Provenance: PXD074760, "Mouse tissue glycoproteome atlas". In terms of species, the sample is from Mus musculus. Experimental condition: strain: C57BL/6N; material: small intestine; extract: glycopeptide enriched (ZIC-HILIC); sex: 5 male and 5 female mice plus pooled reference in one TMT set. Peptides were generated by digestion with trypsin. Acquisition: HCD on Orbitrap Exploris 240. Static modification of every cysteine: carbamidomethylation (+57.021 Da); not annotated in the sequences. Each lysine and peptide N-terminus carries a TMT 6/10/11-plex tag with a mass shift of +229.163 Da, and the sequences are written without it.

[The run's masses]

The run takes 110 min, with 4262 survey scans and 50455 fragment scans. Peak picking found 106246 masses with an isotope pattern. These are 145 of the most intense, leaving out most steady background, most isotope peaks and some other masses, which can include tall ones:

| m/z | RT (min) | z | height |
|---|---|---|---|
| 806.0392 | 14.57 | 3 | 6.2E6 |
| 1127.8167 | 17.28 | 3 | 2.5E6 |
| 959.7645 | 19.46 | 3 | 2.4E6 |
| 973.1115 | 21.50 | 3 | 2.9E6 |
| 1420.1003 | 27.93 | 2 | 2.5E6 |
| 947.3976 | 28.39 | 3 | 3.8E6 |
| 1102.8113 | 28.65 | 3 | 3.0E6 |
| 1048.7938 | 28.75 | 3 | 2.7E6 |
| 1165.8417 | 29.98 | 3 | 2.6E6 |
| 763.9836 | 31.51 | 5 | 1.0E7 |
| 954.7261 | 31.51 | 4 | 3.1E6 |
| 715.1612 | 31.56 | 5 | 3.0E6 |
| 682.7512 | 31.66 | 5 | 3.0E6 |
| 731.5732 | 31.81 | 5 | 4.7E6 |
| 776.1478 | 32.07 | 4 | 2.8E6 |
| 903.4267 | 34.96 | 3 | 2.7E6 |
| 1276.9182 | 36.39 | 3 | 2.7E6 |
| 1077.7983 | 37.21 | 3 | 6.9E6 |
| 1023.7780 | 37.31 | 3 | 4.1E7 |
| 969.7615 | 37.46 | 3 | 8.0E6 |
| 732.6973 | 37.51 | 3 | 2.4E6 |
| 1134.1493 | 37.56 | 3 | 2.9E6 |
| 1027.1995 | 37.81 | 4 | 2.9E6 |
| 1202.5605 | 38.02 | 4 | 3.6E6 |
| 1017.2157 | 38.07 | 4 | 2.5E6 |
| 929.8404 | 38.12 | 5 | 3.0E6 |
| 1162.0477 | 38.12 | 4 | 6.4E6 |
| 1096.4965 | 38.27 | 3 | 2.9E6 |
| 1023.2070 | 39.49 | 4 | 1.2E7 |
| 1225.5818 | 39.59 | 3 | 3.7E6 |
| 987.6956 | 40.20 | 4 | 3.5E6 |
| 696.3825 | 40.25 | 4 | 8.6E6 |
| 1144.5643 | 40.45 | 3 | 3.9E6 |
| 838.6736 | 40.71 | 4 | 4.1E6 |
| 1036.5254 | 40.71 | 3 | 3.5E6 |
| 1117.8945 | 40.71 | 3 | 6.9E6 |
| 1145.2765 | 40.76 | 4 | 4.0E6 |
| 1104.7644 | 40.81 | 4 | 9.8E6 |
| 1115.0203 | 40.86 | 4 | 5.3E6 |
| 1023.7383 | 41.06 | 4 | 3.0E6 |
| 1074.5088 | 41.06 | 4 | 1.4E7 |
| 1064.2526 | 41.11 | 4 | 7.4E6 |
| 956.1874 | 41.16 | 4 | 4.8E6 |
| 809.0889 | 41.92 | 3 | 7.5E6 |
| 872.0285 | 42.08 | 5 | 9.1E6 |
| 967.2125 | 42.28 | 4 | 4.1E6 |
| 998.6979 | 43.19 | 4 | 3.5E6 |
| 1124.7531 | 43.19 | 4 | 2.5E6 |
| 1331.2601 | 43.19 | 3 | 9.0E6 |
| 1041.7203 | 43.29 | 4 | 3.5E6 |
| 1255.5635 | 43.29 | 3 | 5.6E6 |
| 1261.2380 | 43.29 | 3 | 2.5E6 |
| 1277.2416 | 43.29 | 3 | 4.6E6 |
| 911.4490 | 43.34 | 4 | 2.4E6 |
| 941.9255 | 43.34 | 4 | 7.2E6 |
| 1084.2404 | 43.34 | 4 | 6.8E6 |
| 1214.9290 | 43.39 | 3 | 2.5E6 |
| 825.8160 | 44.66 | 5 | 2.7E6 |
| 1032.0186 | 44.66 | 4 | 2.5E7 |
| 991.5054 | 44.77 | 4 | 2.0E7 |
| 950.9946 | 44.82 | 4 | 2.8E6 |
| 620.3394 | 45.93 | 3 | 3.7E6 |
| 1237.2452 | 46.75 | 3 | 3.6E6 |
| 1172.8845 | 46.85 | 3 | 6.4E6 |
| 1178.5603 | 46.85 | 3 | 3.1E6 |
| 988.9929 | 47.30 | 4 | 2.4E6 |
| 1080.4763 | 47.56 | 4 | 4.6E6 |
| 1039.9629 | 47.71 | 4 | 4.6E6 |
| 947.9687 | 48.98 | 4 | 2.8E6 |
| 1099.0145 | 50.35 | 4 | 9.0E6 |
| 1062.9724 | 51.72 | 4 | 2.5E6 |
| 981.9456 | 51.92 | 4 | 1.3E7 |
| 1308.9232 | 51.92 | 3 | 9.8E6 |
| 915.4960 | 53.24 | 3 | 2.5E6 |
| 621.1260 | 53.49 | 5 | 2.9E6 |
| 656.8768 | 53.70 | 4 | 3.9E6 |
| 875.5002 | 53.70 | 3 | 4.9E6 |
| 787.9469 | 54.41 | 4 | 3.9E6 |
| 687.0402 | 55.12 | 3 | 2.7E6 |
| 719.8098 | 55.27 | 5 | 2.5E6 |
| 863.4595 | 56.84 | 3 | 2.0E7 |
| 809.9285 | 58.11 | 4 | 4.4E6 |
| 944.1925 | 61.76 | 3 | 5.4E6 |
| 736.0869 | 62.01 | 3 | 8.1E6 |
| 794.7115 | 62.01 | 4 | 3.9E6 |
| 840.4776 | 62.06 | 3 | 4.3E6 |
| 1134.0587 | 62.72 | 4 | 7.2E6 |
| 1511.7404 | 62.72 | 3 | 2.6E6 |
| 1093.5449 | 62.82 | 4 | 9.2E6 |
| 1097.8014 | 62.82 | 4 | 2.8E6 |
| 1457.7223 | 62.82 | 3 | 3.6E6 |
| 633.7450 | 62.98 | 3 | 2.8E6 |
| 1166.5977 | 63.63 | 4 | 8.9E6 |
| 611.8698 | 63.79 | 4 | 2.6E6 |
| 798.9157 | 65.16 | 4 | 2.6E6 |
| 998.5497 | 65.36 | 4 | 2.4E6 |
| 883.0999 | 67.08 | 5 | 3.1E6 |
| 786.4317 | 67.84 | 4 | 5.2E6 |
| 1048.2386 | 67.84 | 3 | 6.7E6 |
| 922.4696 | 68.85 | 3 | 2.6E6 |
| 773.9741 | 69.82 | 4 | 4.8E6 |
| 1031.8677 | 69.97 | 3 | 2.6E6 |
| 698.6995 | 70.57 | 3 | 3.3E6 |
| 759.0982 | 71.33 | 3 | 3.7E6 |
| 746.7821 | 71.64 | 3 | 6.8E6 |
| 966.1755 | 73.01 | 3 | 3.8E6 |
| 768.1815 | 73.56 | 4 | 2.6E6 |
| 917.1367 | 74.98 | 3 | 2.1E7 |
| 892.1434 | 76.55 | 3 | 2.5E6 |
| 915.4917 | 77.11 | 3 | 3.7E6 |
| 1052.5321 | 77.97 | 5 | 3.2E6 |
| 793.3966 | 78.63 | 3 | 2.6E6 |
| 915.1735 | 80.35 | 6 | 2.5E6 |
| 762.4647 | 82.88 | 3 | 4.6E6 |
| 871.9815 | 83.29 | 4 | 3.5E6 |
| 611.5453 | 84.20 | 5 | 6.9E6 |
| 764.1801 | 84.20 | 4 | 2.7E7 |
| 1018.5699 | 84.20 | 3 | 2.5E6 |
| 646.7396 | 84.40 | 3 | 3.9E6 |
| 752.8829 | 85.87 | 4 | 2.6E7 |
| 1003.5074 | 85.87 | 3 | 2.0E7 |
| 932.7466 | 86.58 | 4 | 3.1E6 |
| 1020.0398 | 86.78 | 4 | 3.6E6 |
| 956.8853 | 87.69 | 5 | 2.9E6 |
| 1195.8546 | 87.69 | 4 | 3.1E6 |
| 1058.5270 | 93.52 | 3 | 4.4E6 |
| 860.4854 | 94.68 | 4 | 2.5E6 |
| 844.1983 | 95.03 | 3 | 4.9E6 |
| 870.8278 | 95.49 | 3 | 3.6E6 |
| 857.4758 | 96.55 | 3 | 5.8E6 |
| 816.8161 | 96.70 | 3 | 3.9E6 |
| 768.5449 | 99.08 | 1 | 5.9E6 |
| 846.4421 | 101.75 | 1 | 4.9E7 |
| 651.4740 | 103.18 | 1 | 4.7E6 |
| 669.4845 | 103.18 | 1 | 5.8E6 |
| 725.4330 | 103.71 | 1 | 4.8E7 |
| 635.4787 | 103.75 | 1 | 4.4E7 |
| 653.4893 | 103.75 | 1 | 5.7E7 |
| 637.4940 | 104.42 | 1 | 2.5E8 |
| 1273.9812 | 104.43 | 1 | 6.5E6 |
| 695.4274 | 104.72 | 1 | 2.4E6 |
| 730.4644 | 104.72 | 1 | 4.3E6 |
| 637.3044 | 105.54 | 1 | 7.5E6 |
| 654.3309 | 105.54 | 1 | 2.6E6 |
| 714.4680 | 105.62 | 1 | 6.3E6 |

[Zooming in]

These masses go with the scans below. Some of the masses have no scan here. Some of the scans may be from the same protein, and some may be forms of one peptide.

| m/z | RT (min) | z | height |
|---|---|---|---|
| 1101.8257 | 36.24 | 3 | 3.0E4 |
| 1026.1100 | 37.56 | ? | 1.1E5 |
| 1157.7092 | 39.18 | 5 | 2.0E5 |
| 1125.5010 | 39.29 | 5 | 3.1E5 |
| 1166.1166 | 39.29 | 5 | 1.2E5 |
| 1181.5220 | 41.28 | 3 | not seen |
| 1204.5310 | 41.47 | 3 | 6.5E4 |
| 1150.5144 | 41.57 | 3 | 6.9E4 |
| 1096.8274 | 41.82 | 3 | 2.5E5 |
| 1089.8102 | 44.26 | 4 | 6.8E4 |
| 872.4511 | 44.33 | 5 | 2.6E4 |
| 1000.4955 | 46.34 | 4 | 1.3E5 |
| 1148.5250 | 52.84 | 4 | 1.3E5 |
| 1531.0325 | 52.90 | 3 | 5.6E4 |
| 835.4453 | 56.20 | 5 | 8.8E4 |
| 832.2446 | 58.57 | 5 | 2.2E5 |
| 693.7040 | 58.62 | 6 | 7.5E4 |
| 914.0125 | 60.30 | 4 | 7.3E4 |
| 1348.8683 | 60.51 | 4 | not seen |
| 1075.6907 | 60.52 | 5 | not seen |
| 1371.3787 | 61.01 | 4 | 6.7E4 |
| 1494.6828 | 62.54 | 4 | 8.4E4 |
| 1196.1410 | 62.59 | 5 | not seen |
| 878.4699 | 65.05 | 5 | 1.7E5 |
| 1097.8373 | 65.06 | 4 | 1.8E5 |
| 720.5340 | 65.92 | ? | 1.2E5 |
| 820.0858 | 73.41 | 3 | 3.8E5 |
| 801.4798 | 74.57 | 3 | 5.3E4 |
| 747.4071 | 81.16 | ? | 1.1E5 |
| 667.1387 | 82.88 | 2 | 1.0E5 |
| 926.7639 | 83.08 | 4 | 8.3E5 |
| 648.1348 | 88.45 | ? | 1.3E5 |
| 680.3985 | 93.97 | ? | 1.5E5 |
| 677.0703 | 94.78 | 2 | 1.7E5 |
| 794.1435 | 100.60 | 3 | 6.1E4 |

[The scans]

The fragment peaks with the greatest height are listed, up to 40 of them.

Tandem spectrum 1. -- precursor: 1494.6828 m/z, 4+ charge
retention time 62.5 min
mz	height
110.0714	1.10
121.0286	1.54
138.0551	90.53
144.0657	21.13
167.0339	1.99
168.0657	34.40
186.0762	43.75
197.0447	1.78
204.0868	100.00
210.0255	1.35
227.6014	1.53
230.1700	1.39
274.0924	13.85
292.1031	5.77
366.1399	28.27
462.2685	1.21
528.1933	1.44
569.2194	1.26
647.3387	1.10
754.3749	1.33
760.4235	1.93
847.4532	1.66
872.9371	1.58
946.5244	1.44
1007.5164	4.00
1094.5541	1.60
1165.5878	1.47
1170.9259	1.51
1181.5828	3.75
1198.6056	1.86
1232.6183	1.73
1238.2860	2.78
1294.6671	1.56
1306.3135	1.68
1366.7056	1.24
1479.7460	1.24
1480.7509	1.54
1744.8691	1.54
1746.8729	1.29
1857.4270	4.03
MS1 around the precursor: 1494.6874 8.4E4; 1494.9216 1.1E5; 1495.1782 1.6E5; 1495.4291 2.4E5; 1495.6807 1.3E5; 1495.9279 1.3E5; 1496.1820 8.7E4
Peptide matches: no peptide assigned

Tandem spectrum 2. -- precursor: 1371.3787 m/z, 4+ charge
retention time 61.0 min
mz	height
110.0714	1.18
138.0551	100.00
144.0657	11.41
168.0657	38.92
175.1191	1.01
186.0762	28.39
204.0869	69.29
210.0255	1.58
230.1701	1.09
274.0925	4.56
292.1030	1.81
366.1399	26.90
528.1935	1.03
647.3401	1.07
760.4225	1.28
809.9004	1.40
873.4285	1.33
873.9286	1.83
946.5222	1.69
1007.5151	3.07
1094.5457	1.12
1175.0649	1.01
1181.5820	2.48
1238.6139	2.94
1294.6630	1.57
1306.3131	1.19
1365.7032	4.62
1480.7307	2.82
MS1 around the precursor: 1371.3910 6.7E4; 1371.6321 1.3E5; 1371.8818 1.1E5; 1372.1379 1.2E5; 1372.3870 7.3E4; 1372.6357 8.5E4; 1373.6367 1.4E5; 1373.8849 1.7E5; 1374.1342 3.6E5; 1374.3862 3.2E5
Peptide matches: not identified

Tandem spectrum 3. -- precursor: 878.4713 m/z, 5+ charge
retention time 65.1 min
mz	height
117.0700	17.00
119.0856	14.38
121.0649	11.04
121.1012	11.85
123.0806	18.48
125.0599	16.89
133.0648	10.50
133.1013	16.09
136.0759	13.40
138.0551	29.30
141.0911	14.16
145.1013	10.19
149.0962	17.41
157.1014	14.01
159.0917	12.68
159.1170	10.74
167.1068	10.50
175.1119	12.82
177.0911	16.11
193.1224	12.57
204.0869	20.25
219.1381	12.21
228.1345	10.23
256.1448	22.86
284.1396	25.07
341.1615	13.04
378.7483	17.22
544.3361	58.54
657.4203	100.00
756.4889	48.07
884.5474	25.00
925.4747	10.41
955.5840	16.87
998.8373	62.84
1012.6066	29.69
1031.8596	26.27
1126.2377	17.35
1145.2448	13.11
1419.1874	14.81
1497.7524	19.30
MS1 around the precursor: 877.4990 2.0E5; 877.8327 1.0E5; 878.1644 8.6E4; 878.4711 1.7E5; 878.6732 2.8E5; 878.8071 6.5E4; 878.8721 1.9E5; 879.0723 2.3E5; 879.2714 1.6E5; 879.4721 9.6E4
Peptide matches:
* AGSVLVQAGPWVGYEQANCKGEQFVFEKGEYPR (fairly high, 90%)
Fragment matches: 136.08 -> imm Y; 159.09 -> imm W; 228.13 -> int(VQ); 256.14 -> int(PW-CO); 284.14 -> int(PW); 341.16 -> int(GPW); 544.34 -> b4+; 657.42 -> b5+; 756.49 -> b6+; 884.55 -> b7+; 925.47 -> y19+++; 955.58 -> b8+; 998.84 -> y21+++; 1012.61 -> b9+; 1031.86 -> y22+++; 1126.24 -> y24+++; 1145.24 -> y25+++; 1497.75 -> y21++

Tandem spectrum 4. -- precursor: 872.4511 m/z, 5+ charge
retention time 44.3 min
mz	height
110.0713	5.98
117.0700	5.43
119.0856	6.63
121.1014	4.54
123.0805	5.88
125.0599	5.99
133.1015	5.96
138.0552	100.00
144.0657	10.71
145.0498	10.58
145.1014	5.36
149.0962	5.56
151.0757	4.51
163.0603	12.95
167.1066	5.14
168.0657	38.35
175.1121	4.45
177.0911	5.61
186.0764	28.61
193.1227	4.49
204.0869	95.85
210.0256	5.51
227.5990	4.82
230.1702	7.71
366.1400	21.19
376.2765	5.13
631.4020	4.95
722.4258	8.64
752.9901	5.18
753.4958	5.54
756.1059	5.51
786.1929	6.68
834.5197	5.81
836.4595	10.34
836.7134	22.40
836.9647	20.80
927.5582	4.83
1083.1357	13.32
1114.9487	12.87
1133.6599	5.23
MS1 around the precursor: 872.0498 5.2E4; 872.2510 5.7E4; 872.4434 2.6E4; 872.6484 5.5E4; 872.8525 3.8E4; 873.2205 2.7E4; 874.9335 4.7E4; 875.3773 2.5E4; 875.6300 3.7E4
Peptide matches: unknown

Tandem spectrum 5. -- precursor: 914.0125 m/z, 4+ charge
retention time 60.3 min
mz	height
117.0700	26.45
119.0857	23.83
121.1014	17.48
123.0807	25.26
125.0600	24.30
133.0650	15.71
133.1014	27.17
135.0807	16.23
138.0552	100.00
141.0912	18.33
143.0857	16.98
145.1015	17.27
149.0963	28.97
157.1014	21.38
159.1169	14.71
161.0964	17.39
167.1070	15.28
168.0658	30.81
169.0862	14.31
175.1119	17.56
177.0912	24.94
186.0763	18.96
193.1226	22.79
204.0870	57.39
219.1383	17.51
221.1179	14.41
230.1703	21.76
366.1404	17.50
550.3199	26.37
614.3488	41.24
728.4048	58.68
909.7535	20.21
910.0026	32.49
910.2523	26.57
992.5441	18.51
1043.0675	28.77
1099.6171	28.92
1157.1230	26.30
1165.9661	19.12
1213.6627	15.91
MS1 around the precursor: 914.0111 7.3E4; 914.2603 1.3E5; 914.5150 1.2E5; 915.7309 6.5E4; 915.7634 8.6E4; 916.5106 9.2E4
Peptide matches: unidentified

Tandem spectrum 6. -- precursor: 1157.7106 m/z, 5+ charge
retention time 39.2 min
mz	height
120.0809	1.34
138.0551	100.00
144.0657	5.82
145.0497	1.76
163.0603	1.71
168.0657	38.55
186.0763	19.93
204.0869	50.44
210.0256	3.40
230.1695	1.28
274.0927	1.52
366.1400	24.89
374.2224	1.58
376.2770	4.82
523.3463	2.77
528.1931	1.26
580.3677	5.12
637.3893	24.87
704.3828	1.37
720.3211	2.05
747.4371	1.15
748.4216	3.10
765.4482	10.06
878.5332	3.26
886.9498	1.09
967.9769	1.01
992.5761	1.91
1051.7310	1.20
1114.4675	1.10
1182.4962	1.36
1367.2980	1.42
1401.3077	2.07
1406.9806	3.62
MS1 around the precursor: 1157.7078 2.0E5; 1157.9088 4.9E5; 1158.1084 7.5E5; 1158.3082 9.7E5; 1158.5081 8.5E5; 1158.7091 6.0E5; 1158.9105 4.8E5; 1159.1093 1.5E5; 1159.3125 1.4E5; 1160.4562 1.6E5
Peptide matches: no reliable match

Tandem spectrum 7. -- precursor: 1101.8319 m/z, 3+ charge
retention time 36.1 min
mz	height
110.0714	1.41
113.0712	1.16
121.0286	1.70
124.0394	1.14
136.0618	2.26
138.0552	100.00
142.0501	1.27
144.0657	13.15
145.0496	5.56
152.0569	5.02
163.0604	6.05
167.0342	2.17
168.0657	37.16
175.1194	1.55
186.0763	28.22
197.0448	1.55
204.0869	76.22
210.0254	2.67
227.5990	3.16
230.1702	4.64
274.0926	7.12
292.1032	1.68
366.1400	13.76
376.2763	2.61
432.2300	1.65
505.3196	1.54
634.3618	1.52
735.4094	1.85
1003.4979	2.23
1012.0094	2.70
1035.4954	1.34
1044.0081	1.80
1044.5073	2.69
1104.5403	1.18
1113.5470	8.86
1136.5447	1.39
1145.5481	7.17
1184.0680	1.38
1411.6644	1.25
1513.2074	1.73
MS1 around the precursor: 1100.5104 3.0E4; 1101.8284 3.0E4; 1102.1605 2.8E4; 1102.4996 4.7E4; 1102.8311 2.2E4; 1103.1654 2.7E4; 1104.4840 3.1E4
Peptide matches:
* SDINCSVM[Oxidation]EATEEK, glycosylated (about 1216 Da of glycan, composition uncertain) (fairly high, 90%)
Fragment matches: 138.06 -> HexNAc fragment; 144.07 -> HexNAc fragment; 168.07 -> HexNAc-2H2O; 186.08 -> HexNAc-H2O; 204.09 -> HexNAc; 230.17 -> cleaved tag; 366.14 -> HexHexNAc; 376.28 -> y1+; 432.23 -> b2+; 505.32 -> y2+; 634.36 -> y3+; 735.41 -> y4+; 1044.01 -> Y0++; 1044.51 -> Y0++ isotope; 1145.55 -> Y1++

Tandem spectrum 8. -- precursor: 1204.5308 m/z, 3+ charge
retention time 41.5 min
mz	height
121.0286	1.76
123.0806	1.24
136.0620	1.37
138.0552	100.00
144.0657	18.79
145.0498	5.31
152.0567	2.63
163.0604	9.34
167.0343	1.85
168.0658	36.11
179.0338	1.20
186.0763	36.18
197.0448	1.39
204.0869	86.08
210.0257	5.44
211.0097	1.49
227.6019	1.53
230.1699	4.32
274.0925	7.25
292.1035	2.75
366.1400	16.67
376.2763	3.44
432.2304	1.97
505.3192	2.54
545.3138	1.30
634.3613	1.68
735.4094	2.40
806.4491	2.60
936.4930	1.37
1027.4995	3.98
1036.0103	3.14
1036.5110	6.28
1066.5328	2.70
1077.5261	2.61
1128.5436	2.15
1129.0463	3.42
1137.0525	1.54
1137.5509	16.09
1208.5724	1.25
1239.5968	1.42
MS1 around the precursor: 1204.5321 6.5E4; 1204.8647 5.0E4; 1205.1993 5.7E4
Peptide matches:
* SDINCSVMEATEEK plus an N-glycan near 1541 Da; its composition is open (fairly high, 90%)
Fragment matches: 138.06 -> HexNAc fragment; 144.07 -> HexNAc fragment; 168.07 -> HexNAc-2H2O; 186.08 -> HexNAc-H2O; 204.09 -> HexNAc; 230.17 -> cleaved tag; 366.14 -> HexHexNAc; 376.28 -> y1+; 432.23 -> b2+; 505.32 -> y2+; 545.31 -> b3+; 634.36 -> y3+; 735.41 -> y4+; 806.45 -> y5+; 1036.01 -> Y0++; 1036.51 -> Y0++ isotope; 1066.53 -> y7+; 1137.55 -> Y1++

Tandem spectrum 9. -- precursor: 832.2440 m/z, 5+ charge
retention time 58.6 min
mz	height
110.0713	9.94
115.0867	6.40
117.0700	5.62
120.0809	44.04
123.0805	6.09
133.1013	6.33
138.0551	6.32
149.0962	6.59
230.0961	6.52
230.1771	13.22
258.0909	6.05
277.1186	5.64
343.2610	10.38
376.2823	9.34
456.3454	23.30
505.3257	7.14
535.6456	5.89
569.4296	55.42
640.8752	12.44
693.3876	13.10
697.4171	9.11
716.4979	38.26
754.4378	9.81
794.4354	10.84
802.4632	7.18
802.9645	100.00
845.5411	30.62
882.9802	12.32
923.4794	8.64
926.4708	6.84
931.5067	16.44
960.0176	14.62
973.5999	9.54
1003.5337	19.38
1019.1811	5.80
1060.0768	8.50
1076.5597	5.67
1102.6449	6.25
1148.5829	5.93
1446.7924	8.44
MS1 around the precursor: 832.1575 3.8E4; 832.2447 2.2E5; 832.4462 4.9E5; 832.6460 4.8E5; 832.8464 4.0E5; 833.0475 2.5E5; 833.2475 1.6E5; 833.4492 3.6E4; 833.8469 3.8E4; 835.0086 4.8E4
Peptide matches:
* IIIFEQENFQGHSHELSGPCPNLKETGMEK (high, 99%)
Fragment matches: 110.07 -> imm H; 120.08 -> imm F; 230.10 -> int(PC-CO); 258.09 -> int(PC); 277.12 -> int(FE); 343.26 -> b1+; 376.28 -> y1+; 456.35 -> b2+; 505.33 -> y2+; 535.65 -> y10+++; 569.43 -> b3+; 640.88 -> y7++; 693.39 -> y4+; 697.42 -> y8++; 716.50 -> b4+; 754.44 -> y9++; 794.44 -> y5+; 802.96 -> y10++; 845.54 -> b5+; 882.98 -> y11++; 923.48 -> y6+; 931.51 -> y12++; 960.02 -> y13++; 973.60 -> b6+; 1003.53 -> y14++; 1019.18 -> y23+++; 1060.08 -> y15++; 1076.56 -> b16++; 1102.64 -> b7+; 1148.58 -> b18++

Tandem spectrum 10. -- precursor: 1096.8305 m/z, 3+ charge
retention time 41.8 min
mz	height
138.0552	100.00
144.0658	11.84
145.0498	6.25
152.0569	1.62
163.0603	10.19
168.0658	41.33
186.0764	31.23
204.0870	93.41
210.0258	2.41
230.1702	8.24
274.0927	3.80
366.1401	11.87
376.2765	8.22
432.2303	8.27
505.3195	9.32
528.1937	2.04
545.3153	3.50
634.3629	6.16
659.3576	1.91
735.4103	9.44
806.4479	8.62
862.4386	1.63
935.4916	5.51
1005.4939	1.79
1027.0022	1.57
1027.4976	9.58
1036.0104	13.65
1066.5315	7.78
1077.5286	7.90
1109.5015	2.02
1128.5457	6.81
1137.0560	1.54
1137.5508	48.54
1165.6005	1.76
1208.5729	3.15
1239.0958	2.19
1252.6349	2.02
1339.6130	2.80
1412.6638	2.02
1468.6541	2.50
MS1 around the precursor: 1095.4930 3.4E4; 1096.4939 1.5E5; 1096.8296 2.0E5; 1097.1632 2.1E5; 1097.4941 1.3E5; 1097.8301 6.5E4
Peptide matches:
* SDINCSVMEATEEK, glycosylated (about 1216 Da of glycan, composition uncertain), taking the precursor as the M+1 isotope peak (fairly high, 90%)
Fragment matches: 138.06 -> HexNAc fragment; 144.07 -> HexNAc fragment; 168.07 -> HexNAc-2H2O; 186.08 -> HexNAc-H2O; 204.09 -> HexNAc; 230.17 -> cleaved tag; 366.14 -> HexHexNAc; 376.28 -> y1+; 432.23 -> b2+; 505.32 -> y2+; 528.19 -> Hex2HexNAc; 545.32 -> b3+; 634.36 -> y3+; 659.36 -> b4+; 735.41 -> y4+; 806.45 -> y5+; 935.49 -> y6+; 1005.49 -> b7+; 1036.01 -> Y0++; 1066.53 -> y7+; 1137.55 -> Y1++; 1165.60 -> y8+; 1239.10 -> Y2++; 1252.63 -> y9+; 1412.66 -> y10+

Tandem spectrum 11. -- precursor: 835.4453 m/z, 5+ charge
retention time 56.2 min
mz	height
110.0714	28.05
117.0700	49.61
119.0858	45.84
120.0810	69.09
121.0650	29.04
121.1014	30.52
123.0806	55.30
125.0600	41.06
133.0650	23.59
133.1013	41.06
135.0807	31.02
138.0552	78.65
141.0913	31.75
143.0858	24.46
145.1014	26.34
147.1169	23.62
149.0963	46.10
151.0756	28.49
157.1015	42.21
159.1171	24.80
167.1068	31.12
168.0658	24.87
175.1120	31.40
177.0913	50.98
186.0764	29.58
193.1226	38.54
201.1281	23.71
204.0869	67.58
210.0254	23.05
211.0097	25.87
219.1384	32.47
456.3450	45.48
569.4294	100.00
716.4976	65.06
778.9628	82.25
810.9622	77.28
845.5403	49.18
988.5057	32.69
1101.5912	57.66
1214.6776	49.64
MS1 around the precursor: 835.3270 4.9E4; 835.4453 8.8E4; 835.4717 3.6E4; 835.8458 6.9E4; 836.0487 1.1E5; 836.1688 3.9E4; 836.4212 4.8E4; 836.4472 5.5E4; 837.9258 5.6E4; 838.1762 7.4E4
Compared with scan 9, this peptide measures about 16.01 Da heavier. The peaks in common include that scan's b2+, b3+, b4+ and b5+. Shifted by that mass, divided by the ion's charge: scan 9's y10++ to 810.96.
Peptide matches:
* IIIFEQENFQGHSHELSGPCPNLKETGM[Oxidation]EK (low, 60%)
* none of these (low, 40%)
Fragment matches: 110.07 -> imm H; 120.08 -> imm F; 456.35 -> b2+; 569.43 -> b3+; 716.50 -> b4+; 778.96 -> y10-CH4SO++; 810.96 -> y10++; 845.54 -> b5+

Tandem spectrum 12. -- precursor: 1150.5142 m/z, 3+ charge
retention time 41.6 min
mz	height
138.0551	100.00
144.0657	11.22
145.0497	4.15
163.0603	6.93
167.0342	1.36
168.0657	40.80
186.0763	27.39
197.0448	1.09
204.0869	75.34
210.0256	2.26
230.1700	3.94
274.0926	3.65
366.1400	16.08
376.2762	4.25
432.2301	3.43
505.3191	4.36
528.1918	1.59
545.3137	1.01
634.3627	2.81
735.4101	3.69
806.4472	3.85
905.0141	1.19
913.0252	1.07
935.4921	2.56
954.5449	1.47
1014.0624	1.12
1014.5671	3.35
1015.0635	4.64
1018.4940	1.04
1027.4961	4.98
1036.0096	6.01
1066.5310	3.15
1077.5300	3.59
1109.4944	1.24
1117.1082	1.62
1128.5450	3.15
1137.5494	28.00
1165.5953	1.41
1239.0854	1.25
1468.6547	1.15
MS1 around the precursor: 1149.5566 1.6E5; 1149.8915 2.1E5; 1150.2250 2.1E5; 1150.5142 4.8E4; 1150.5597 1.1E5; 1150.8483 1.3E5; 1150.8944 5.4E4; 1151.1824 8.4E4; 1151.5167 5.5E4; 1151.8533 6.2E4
Peptide matches:
* SDINCSVMEATEEK, glycosylated (about 1379 Da of glycan, composition uncertain) (fairly high, 90%)
Fragment matches: 138.06 -> HexNAc fragment; 144.07 -> HexNAc fragment; 168.07 -> HexNAc-2H2O; 186.08 -> HexNAc-H2O; 204.09 -> HexNAc; 230.17 -> cleaved tag; 366.14 -> HexHexNAc; 376.28 -> y1+; 432.23 -> b2+; 505.32 -> y2+; 528.19 -> Hex2HexNAc; 545.31 -> b3+; 634.36 -> y3+; 735.41 -> y4+; 806.45 -> y5+; 935.49 -> y6+; 1036.01 -> Y0++; 1066.53 -> y7+; 1137.55 -> Y1++; 1165.60 -> y8+; 1239.09 -> Y2++

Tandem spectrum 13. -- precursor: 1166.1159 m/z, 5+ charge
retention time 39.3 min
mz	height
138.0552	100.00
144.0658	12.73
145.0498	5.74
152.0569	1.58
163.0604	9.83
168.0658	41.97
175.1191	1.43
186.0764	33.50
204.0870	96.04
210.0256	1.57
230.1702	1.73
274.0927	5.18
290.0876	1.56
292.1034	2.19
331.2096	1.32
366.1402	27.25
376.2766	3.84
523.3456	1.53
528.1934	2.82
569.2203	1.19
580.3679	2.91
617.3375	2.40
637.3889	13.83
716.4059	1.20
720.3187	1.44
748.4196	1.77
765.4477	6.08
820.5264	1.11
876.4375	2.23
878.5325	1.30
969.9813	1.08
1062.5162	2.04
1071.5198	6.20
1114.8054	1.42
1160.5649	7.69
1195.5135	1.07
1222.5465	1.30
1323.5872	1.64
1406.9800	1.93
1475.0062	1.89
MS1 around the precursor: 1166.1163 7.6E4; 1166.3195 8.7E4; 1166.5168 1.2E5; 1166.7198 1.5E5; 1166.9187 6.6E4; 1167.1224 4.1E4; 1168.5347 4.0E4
Peptide matches: unknown

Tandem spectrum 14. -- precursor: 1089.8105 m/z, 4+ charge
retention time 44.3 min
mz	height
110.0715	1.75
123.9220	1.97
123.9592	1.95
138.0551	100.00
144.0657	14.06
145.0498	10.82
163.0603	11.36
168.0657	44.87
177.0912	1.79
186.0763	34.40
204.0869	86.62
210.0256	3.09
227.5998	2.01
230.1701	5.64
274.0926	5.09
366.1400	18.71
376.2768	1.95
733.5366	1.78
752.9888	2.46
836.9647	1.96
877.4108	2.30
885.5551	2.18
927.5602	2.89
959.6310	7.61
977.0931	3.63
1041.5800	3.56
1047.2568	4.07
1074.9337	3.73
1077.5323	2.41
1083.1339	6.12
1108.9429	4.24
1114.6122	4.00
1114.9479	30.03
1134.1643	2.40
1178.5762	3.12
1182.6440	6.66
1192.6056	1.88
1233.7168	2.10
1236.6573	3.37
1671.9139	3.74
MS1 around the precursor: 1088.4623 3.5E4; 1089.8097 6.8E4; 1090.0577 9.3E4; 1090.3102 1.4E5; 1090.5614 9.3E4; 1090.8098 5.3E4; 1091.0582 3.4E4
Peptide matches:
* SQNDTVTPDVWYTSKPEKK plus an N-glycan near 1216 Da; its composition is open (fairly high, 90%)
Fragment matches: 138.06 -> HexNAc fragment; 144.07 -> HexNAc fragment; 168.07 -> HexNAc-2H2O; 186.08 -> HexNAc-H2O; 204.09 -> HexNAc; 230.17 -> cleaved tag; 366.14 -> HexHexNAc; 376.28 -> y1+; 733.54 -> y2+; 752.99 -> y7++; 927.56 -> y9++; 959.63 -> y4+; 977.09 -> y10++; 1047.26 -> Y0+++; 1083.13 -> y12++; 1114.95 -> Y1+++; 1182.64 -> Y2+++; 1233.72 -> y15++; 1236.66 -> Y3+++; 1671.91 -> Y1++

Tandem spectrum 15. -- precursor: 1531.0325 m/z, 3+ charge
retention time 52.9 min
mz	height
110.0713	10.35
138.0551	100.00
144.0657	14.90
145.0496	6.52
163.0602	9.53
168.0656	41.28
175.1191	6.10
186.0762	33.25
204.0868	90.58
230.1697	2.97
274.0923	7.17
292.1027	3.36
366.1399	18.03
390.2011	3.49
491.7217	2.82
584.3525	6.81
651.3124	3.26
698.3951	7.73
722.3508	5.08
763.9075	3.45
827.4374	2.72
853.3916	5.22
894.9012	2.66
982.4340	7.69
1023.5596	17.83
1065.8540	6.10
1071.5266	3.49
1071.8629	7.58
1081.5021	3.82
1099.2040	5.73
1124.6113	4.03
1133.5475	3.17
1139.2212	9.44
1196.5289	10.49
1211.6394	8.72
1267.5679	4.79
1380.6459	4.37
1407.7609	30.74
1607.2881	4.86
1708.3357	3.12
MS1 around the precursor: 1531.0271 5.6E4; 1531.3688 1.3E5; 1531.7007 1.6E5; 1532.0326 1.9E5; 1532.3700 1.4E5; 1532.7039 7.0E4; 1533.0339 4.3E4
Peptide matches:
* CFNAMEVDALNSSHPVSTPVENPAQIR, glycosylated (about 1379 Da of glycan, composition uncertain) (fairly high, 90%)
Fragment matches: 110.07 -> imm H; 138.06 -> HexNAc fragment; 144.07 -> HexNAc fragment; 168.07 -> HexNAc-2H2O; 175.12 -> y1+; 186.08 -> HexNAc-H2O; 204.09 -> HexNAc; 230.17 -> cleaved tag; 366.14 -> HexHexNAc; 390.20 -> b1+; 584.35 -> y5+; 651.31 -> b3+; 698.40 -> y6+; 722.35 -> b4+; 763.91 -> y14-H2O++; 827.44 -> y7+; 853.39 -> b5+; 894.90 -> b14-NH3++; 982.43 -> b6+; 1023.56 -> y9+; 1071.53 -> Y0+++; 1071.86 -> Y0+++ isotope; 1081.50 -> b7+; 1124.61 -> y10+; 1139.22 -> Y1+++; 1196.53 -> b8+; 1211.64 -> y11+; 1267.57 -> b9+; 1380.65 -> b10+; 1407.76 -> y13+; 1708.34 -> Y1++

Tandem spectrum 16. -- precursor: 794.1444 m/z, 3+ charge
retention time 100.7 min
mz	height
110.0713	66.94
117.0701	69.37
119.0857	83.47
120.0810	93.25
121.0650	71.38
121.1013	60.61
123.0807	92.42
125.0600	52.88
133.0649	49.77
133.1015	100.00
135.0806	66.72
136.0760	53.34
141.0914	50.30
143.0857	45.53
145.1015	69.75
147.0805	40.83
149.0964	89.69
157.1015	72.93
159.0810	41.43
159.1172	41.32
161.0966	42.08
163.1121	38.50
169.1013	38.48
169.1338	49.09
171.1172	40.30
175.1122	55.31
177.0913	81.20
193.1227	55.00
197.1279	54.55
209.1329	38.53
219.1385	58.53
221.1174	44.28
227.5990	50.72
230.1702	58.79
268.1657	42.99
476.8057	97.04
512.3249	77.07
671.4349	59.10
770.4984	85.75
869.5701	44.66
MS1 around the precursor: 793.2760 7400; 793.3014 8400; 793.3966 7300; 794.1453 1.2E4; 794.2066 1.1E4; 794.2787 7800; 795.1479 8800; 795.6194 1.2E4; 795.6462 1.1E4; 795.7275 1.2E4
Peptide matches:
* QLSIVVTALEGAAATLVPVADL (low, 60%)
* none of these (low, 40%)
Fragment matches: 230.17 -> cleaved tag; 671.43 -> b4+; 770.50 -> b5+; 869.57 -> b6+

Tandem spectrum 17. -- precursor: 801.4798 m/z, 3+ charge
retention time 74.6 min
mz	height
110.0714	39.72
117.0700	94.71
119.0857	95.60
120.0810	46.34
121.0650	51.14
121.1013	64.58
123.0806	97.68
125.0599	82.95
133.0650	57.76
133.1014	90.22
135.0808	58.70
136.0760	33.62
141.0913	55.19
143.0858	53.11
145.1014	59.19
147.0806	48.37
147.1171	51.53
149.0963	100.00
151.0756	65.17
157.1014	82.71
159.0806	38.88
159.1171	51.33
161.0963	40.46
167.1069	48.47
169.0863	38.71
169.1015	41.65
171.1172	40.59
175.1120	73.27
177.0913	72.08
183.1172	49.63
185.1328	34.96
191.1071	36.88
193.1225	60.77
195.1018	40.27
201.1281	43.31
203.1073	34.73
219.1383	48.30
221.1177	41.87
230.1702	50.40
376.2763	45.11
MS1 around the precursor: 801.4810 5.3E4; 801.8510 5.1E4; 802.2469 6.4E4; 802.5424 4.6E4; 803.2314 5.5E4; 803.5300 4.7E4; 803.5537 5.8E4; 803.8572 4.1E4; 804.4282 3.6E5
Peptide matches:
* LYPSLANIQEVSANIAIK (low, 60%)
* QPRTSLSTALSSGLERLK (very low, 15%)
* none of these (very low, 25%)
The evidence is split between these peptides.
Fragment matches, taking the likeliest candidate: 136.08 -> imm Y; 230.17 -> cleaved tag; 376.28 -> y1+

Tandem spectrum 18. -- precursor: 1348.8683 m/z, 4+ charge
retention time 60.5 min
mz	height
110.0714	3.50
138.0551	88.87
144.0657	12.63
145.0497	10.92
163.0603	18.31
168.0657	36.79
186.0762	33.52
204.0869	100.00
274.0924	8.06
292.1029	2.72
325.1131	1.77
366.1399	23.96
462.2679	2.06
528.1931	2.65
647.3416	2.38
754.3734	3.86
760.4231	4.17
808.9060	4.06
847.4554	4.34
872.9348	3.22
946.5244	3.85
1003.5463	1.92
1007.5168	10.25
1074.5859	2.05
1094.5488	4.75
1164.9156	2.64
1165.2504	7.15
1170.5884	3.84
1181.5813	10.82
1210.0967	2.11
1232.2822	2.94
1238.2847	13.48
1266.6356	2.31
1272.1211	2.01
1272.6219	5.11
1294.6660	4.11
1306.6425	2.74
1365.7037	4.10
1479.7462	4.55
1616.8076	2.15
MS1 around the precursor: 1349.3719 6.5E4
Peptide matches:
* GLCSISVGANLTTFDGAHNAISSPGVYELSSR plus an N-glycan near 1882 Da; its composition is open, taking the precursor as the M+1 isotope peak (fairly high, 90%)
Fragment matches: 110.07 -> imm H; 138.06 -> HexNAc fragment; 144.07 -> HexNAc fragment; 168.07 -> HexNAc-2H2O; 186.08 -> HexNAc-H2O; 204.09 -> HexNAc; 274.09 -> NeuAc-H2O; 292.10 -> NeuAc; 366.14 -> HexHexNAc; 462.27 -> y4+; 528.19 -> Hex2HexNAc; 647.34 -> b4+; 754.37 -> y6+; 760.42 -> b5+; 808.91 -> y15++; 847.46 -> b6+; 872.93 -> y17++; 946.52 -> b7+; 1003.55 -> b8+; 1007.52 -> y9+; 1074.59 -> b9+; 1094.55 -> y10+; 1170.59 -> Y0+++; 1181.58 -> y11+; 1238.28 -> Y1+++; 1294.67 -> y12+; 1365.70 -> y13+; 1479.75 -> y14+; 1616.81 -> y15+

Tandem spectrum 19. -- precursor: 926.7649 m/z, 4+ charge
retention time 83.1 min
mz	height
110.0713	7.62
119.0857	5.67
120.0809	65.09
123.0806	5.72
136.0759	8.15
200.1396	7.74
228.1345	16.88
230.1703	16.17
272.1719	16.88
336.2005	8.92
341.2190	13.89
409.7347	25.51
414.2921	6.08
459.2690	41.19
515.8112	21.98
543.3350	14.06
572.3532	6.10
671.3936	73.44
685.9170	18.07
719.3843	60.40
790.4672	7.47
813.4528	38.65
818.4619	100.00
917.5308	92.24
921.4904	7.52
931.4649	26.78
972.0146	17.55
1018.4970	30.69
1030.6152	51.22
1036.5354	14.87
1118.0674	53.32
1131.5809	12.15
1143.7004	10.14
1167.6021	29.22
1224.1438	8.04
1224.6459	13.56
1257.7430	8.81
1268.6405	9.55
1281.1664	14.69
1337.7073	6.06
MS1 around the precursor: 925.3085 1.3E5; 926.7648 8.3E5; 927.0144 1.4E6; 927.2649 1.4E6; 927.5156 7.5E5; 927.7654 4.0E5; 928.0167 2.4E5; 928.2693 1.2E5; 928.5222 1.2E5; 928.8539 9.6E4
Peptide matches:
* LAEQFVLLNLVYETTDKHLSPDGQYVPR (high, 99%)
Fragment matches: 110.07 -> imm H; 120.08 -> imm F; 136.08 -> imm Y; 200.14 -> int(LN-CO); 228.13 -> int(LN); 230.17 -> cleaved tag; 272.17 -> y2+; 341.22 -> int(LLN); 414.29 -> b2+; 543.34 -> b3+; 671.39 -> b4+; 719.38 -> y6+; 790.47 -> a5+; 813.45 -> y12++; 818.46 -> b5+; 917.53 -> b6+; 921.49 -> y14++; 931.46 -> y8+; 972.01 -> y15++; 1018.50 -> y9+; 1030.62 -> b7+; 1036.54 -> y16++; 1118.07 -> y17++; 1131.58 -> y10+; 1143.70 -> b8+; 1167.60 -> y18++; 1224.14 -> y19++; 1224.65 -> y19++ isotope; 1257.74 -> b9+; 1268.64 -> y11+; 1281.17 -> y20++; 1337.71 -> y21++

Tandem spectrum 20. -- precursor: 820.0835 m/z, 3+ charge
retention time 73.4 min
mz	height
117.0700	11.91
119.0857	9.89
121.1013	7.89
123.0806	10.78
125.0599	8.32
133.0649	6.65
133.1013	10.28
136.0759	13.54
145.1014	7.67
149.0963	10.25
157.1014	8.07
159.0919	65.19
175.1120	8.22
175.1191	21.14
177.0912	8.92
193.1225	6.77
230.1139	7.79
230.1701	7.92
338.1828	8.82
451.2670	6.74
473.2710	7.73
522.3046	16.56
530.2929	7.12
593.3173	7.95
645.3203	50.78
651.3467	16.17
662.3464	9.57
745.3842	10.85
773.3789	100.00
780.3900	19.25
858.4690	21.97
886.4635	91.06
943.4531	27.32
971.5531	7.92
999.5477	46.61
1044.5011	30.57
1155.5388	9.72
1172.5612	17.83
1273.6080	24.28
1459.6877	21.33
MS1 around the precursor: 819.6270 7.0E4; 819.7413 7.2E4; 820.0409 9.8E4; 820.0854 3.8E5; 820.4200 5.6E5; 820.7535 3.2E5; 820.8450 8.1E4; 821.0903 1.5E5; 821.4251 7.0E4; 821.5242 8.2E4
Peptide matches:
* GWGDQLIWTQTYEEALYR (high, 99%)
Fragment matches: 136.08 -> imm Y; 159.09 -> imm W; 175.12 -> y1+; 230.11 -> int(TQ); 230.17 -> cleaved tag; 338.18 -> y2+; 451.27 -> y3+; 473.27 -> b2+; 522.30 -> y4+; 530.29 -> b3+; 645.32 -> b4+; 651.35 -> y5+; 745.38 -> a5+; 773.38 -> b5+; 780.39 -> y6+; 858.47 -> a6+; 886.46 -> b6+; 943.45 -> y7+; 971.55 -> a7+; 999.55 -> b7+; 1044.50 -> y8+; 1155.54 -> y9-NH3+; 1172.56 -> y9+; 1273.61 -> y10+; 1459.69 -> y11+

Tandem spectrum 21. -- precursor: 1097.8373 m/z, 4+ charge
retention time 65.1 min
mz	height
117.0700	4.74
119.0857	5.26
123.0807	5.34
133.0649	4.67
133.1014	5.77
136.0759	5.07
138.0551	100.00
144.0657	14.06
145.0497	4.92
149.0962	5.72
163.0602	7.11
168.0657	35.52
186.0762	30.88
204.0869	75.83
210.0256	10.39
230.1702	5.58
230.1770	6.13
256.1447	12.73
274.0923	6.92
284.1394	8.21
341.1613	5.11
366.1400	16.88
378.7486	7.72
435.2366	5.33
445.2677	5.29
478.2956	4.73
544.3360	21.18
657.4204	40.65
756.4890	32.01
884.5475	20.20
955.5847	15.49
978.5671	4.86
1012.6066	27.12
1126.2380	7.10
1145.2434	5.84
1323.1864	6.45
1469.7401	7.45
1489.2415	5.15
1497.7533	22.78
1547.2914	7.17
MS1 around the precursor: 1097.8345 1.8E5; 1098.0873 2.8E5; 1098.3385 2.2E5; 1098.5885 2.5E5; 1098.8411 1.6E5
The same neutral mass as scan 3, in a different charge state and at about the same time. Recurring here: that scan's b5+, b6+, b7+, b8+, b9+, y21++, y24+++ and y25+++.
Peptide matches:
* AGSVLVQAGPWVGYEQANCKGEQFVFEKGEYPR (fairly high, 90%)
Fragment matches: 136.08 -> imm Y; 230.17 -> cleaved tag; 341.16 -> int(GPW); 435.24 -> y3+; 445.27 -> b3+; 544.34 -> b4+; 657.42 -> b5+; 756.49 -> b6+; 884.55 -> b7+; 955.58 -> b8+; 978.57 -> y6+; 1012.61 -> b9+; 1126.24 -> y24+++; 1145.24 -> y25+++; 1323.19 -> y18++; 1489.24 -> y21-NH3++; 1497.75 -> y21++; 1547.29 -> y22++

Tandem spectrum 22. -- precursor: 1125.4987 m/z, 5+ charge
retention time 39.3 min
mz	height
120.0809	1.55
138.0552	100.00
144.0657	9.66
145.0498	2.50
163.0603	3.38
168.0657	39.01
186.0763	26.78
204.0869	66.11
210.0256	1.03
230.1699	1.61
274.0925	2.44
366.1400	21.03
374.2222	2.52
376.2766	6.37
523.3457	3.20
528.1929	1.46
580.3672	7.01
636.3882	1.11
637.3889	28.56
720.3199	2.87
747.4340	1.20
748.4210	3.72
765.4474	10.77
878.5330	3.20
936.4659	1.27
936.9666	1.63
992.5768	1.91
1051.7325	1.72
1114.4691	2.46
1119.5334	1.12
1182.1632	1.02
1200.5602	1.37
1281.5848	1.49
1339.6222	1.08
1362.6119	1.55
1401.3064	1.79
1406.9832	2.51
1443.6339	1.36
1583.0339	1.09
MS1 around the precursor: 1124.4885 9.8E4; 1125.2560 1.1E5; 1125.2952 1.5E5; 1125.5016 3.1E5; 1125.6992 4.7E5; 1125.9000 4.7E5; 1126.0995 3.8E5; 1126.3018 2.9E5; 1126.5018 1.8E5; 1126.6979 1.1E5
Peptide matches: not identified

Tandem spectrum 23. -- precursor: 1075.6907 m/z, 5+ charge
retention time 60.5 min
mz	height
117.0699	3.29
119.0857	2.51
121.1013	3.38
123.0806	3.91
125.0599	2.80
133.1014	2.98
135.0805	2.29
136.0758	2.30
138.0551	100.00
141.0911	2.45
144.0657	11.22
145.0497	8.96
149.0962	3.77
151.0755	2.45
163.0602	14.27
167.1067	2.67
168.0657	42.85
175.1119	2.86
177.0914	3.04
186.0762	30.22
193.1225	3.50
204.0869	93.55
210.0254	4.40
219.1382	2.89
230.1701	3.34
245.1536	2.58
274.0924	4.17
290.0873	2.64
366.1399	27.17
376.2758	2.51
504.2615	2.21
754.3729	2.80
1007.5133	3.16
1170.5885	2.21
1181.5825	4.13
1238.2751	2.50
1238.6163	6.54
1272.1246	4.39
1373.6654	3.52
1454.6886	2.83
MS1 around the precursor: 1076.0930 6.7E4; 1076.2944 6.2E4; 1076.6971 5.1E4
Peptide matches: not identified

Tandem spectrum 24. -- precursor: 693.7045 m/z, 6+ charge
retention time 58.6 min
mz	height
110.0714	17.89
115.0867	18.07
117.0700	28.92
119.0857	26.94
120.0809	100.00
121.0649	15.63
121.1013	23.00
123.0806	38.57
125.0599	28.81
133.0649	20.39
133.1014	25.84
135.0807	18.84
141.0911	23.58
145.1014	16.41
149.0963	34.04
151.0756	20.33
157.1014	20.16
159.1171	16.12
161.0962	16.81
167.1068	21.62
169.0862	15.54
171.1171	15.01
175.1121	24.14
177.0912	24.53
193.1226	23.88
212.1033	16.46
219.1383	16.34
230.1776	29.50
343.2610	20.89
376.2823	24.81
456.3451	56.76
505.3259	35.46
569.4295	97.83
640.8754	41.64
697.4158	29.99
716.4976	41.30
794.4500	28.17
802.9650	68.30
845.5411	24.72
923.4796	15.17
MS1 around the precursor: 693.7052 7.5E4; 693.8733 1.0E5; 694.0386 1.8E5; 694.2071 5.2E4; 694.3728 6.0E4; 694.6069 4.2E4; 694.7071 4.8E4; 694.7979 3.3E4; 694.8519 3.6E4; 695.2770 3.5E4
Same neutral mass as scan 9, at another charge and at about the same time. Shared peaks include that scan's b4+, b5+, y1+, y2+, y6+, y7++, y8++ and y10++.
Peptide matches:
* IIIFEQENFQGHSHELSGPCPNLKETGMEK (fairly high, 90%)
Fragment matches: 110.07 -> imm H; 120.08 -> imm F; 212.10 -> int(PN); 343.26 -> b1+; 376.28 -> y1+; 456.35 -> b2+; 505.33 -> y2+; 569.43 -> b3+; 640.88 -> y7++; 697.42 -> y8++; 716.50 -> b4+; 794.45 -> y10-NH3++; 802.97 -> y10++; 845.54 -> b5+; 923.48 -> y6+

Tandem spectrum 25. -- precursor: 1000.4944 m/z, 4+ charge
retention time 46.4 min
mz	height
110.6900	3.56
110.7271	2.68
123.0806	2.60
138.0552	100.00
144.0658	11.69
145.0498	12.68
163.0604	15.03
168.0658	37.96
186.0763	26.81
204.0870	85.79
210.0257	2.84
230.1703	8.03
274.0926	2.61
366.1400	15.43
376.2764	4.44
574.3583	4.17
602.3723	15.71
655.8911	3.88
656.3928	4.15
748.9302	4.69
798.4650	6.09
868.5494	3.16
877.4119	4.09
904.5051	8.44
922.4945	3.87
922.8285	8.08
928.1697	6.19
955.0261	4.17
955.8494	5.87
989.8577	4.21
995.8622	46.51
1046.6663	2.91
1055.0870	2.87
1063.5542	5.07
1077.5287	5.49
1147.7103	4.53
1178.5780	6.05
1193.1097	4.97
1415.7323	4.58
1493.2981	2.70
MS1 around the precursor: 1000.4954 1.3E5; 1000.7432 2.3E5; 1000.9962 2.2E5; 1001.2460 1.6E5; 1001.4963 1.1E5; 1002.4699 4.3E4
Peptide matches:
* SQNDTVTPDVWYTSKPEK carrying about 1216 Da of N-glycan of unsettled composition (fairly high, 90%)
Fragment matches: 138.06 -> HexNAc fragment; 144.07 -> HexNAc fragment; 168.07 -> HexNAc-2H2O; 186.08 -> HexNAc-H2O; 204.09 -> HexNAc; 230.17 -> cleaved tag; 366.14 -> HexHexNAc; 376.28 -> y1+; 574.36 -> y6++; 602.37 -> y3+; 655.89 -> y7++; 656.39 -> y7++ isotope; 748.93 -> y8++; 798.47 -> y9++; 904.51 -> y11++; 928.17 -> Y0+++; 955.03 -> y12++; 995.86 -> Y1+++; 1046.67 -> y5+; 1055.09 -> y14++; 1063.55 -> Y2+++; 1147.71 -> y6+; 1493.30 -> Y1++

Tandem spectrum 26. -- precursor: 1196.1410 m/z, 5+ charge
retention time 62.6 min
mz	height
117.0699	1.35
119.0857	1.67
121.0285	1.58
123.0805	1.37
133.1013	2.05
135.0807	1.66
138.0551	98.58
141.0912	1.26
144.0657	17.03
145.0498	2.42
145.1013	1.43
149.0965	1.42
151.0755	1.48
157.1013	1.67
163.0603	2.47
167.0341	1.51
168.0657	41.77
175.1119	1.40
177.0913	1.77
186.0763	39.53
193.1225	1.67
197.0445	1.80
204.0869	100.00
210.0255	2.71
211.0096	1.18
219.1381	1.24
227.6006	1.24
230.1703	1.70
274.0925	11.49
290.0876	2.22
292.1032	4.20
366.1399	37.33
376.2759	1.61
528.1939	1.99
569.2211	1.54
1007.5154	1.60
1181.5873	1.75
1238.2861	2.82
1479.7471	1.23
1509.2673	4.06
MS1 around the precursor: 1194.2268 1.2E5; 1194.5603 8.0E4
Peptide matches: no peptide assigned

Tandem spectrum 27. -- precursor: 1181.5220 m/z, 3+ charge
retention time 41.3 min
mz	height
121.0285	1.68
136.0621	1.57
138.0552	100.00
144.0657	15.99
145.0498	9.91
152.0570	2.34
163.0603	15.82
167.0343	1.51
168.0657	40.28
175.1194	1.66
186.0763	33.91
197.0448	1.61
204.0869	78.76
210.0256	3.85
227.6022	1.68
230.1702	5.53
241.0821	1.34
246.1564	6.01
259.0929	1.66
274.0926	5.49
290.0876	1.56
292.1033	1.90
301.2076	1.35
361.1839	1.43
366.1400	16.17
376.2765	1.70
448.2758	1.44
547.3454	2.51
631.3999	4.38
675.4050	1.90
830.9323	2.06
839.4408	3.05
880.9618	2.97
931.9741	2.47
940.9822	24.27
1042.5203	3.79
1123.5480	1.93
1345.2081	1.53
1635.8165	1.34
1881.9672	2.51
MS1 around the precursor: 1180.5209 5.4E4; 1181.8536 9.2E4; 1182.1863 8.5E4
Peptide matches:
* AFVQGLNATADDAR with an N-glycan of about 1865 Da, composition not settled (fairly high, 90%)
Fragment matches: 138.06 -> HexNAc fragment; 144.07 -> HexNAc fragment; 168.07 -> HexNAc-2H2O; 175.12 -> y1+; 186.08 -> HexNAc-H2O; 204.09 -> HexNAc; 230.17 -> cleaved tag; 246.16 -> y2+; 301.21 -> b1+; 361.18 -> y3+; 366.14 -> HexHexNAc; 448.28 -> b2+; 547.35 -> b3+; 675.41 -> b4+; 839.44 -> Y0++; 940.98 -> Y1++; 1042.52 -> Y2++; 1123.55 -> Y3++

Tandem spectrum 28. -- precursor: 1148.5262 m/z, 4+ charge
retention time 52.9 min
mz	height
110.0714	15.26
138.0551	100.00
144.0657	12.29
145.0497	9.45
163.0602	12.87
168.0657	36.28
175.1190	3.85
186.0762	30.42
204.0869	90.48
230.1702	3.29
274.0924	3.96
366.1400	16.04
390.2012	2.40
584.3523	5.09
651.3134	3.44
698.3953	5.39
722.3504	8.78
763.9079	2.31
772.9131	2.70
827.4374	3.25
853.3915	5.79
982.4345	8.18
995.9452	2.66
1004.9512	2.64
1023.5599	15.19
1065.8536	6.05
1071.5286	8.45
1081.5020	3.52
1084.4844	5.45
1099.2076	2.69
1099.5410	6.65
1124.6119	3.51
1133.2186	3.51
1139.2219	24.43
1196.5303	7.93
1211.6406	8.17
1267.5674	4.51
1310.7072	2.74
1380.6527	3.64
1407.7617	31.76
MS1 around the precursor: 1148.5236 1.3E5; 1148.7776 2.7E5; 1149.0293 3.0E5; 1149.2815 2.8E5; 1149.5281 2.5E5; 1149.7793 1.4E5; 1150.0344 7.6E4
Peptide matches:
* CFNAMEVDALNSSHPVSTPVENPAQIR plus an N-glycan near 1379 Da; its composition is open (fairly high, 90%)
Fragment matches: 110.07 -> imm H; 138.06 -> HexNAc fragment; 144.07 -> HexNAc fragment; 168.07 -> HexNAc-2H2O; 175.12 -> y1+; 186.08 -> HexNAc-H2O; 204.09 -> HexNAc; 230.17 -> cleaved tag; 366.14 -> HexHexNAc; 390.20 -> b1+; 584.35 -> y5+; 651.31 -> b3+; 698.40 -> y6+; 722.35 -> b4+; 763.91 -> y14-H2O++; 772.91 -> y14++; 827.44 -> y7+; 853.39 -> b5+; 982.43 -> b6+; 1023.56 -> y9+; 1071.53 -> Y0+++; 1081.50 -> b7+; 1124.61 -> y10+; 1139.22 -> Y1+++; 1196.53 -> b8+; 1211.64 -> y11+; 1267.57 -> b9+; 1310.71 -> y12+; 1380.65 -> b10+; 1407.76 -> y13+

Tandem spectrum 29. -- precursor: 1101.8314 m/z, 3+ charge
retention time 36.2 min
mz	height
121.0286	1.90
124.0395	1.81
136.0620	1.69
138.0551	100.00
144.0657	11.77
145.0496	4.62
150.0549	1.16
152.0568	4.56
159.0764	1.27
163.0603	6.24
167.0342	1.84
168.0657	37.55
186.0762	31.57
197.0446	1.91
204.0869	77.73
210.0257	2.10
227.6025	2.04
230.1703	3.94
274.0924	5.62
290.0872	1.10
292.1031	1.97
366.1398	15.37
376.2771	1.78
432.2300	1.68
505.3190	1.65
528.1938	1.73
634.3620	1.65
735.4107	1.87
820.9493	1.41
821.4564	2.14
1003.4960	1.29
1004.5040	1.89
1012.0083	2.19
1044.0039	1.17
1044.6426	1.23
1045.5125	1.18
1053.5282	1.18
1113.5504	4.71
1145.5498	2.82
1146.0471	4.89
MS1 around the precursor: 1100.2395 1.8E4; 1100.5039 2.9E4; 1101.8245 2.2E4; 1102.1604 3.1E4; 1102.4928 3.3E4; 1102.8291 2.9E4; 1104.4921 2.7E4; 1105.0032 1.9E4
Peptide matches:
* SDINCSVM[Oxidation]EATEEK plus an N-glycan near 1216 Da; its composition is open (fairly high, 90%)
Fragment matches: 138.06 -> HexNAc fragment; 144.07 -> HexNAc fragment; 168.07 -> HexNAc-2H2O; 186.08 -> HexNAc-H2O; 204.09 -> HexNAc; 230.17 -> cleaved tag; 366.14 -> HexHexNAc; 376.28 -> y1+; 432.23 -> b2+; 505.32 -> y2+; 528.19 -> Hex2HexNAc; 634.36 -> y3+; 735.41 -> y4+; 1044.00 -> Y0++; 1145.55 -> Y1++; 1146.05 -> Y1++ isotope

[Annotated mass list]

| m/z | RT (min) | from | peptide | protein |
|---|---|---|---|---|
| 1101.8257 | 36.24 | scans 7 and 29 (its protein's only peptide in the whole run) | SDINCSVM[Oxidation]EATEEK, glycosylated (about 1216 Da of glycan, composition uncertain) | Ctsc (rests on one peptide) |
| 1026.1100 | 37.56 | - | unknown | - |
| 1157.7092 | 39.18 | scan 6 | unknown | - |
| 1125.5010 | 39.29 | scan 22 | unknown | - |
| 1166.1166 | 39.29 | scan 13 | unknown | - |
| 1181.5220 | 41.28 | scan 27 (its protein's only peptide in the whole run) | AFVQGLNATADDAR plus an N-glycan near 1865 Da; its composition is open | Slc26a6 (rests on one peptide) |
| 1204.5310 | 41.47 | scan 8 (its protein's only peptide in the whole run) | SDINCSVMEATEEK plus an N-glycan near 1541 Da; its composition is open | Ctsc (rests on one peptide) |
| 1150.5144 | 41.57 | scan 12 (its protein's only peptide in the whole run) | SDINCSVMEATEEK plus an N-glycan near 1379 Da; its composition is open | Ctsc (rests on one peptide) |
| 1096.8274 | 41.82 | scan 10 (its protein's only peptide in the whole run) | SDINCSVMEATEEK carrying about 1216 Da of N-glycan of unsettled composition, taking the precursor as the M+1 isotope peak | Ctsc (rests on one peptide) |
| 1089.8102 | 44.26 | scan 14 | SQNDTVTPDVWYTSKPEKK carrying about 1216 Da of N-glycan of unsettled composition | Fuca2 |
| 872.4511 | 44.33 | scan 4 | unknown | - |
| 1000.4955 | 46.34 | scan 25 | SQNDTVTPDVWYTSKPEK carrying about 1216 Da of N-glycan of unsettled composition | Fuca2 |
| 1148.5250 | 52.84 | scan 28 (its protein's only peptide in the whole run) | CFNAMEVDALNSSHPVSTPVENPAQIR, glycosylated (about 1379 Da of glycan, composition uncertain) | Erap1 (rests on one peptide) |
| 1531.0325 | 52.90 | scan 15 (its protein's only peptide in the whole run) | CFNAMEVDALNSSHPVSTPVENPAQIR plus an N-glycan near 1379 Da; its composition is open | Erap1 (rests on one peptide) |
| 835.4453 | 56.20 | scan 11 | IIIFEQENFQGHSHELSGPCPNLKETGM[Oxidation]EK (uncertain) | Crybb2, if the peptide is right |
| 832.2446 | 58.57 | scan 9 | IIIFEQENFQGHSHELSGPCPNLKETGMEK | Crybb2 |
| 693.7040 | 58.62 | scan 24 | IIIFEQENFQGHSHELSGPCPNLKETGMEK | Crybb2 |
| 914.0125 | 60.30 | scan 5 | unknown | - |
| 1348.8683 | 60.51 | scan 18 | GLCSISVGANLTTFDGAHNAISSPGVYELSSR with an N-glycan of about 1882 Da, composition not settled, taking the precursor as the M+1 isotope peak | Fcgbp |
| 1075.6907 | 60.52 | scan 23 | unknown | - |
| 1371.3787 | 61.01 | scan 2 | unknown | - |
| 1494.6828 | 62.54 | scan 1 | unknown | - |
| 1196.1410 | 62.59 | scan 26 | unknown | - |
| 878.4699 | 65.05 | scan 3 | AGSVLVQAGPWVGYEQANCKGEQFVFEKGEYPR | Crybb2 |
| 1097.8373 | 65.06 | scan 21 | AGSVLVQAGPWVGYEQANCKGEQFVFEKGEYPR | Crybb2 |
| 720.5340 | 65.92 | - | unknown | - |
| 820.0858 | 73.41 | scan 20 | GWGDQLIWTQTYEEALYR | Agr2 |
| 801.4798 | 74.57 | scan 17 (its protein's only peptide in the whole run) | LYPSLANIQEVSANIAIK (uncertain) | Me2, if the peptide is right (rests on one peptide) |
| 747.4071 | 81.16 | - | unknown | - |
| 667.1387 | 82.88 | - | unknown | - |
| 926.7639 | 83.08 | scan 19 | LAEQFVLLNLVYETTDKHLSPDGQYVPR | Agr2 |
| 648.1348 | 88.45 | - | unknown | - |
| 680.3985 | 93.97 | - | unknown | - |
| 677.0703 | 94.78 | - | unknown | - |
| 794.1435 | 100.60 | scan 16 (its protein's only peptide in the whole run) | QLSIVVTALEGAAATLVPVADL (uncertain) | Naaladl1, if the peptide is right (rests on one peptide) |

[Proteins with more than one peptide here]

- Scans 3, 9, 21 and 24: 2 peptides of Beta-crystallin B2 (Crybb2, P62696). These scans cover residues 19-81 of its 205 residues. Scan 11 may belong here too.
- Scans 14 and 25: 2 peptides of Plasma alpha-L-fucosidase (Fuca2, Q99KR8). These scans cover residues 369-387 of its 461 residues.
- Scans 19 and 20: 2 peptides of Anterior gradient protein 2 homolog (Agr2, O88312). These scans cover residues 47-64 and 100-127 of its 175 residues.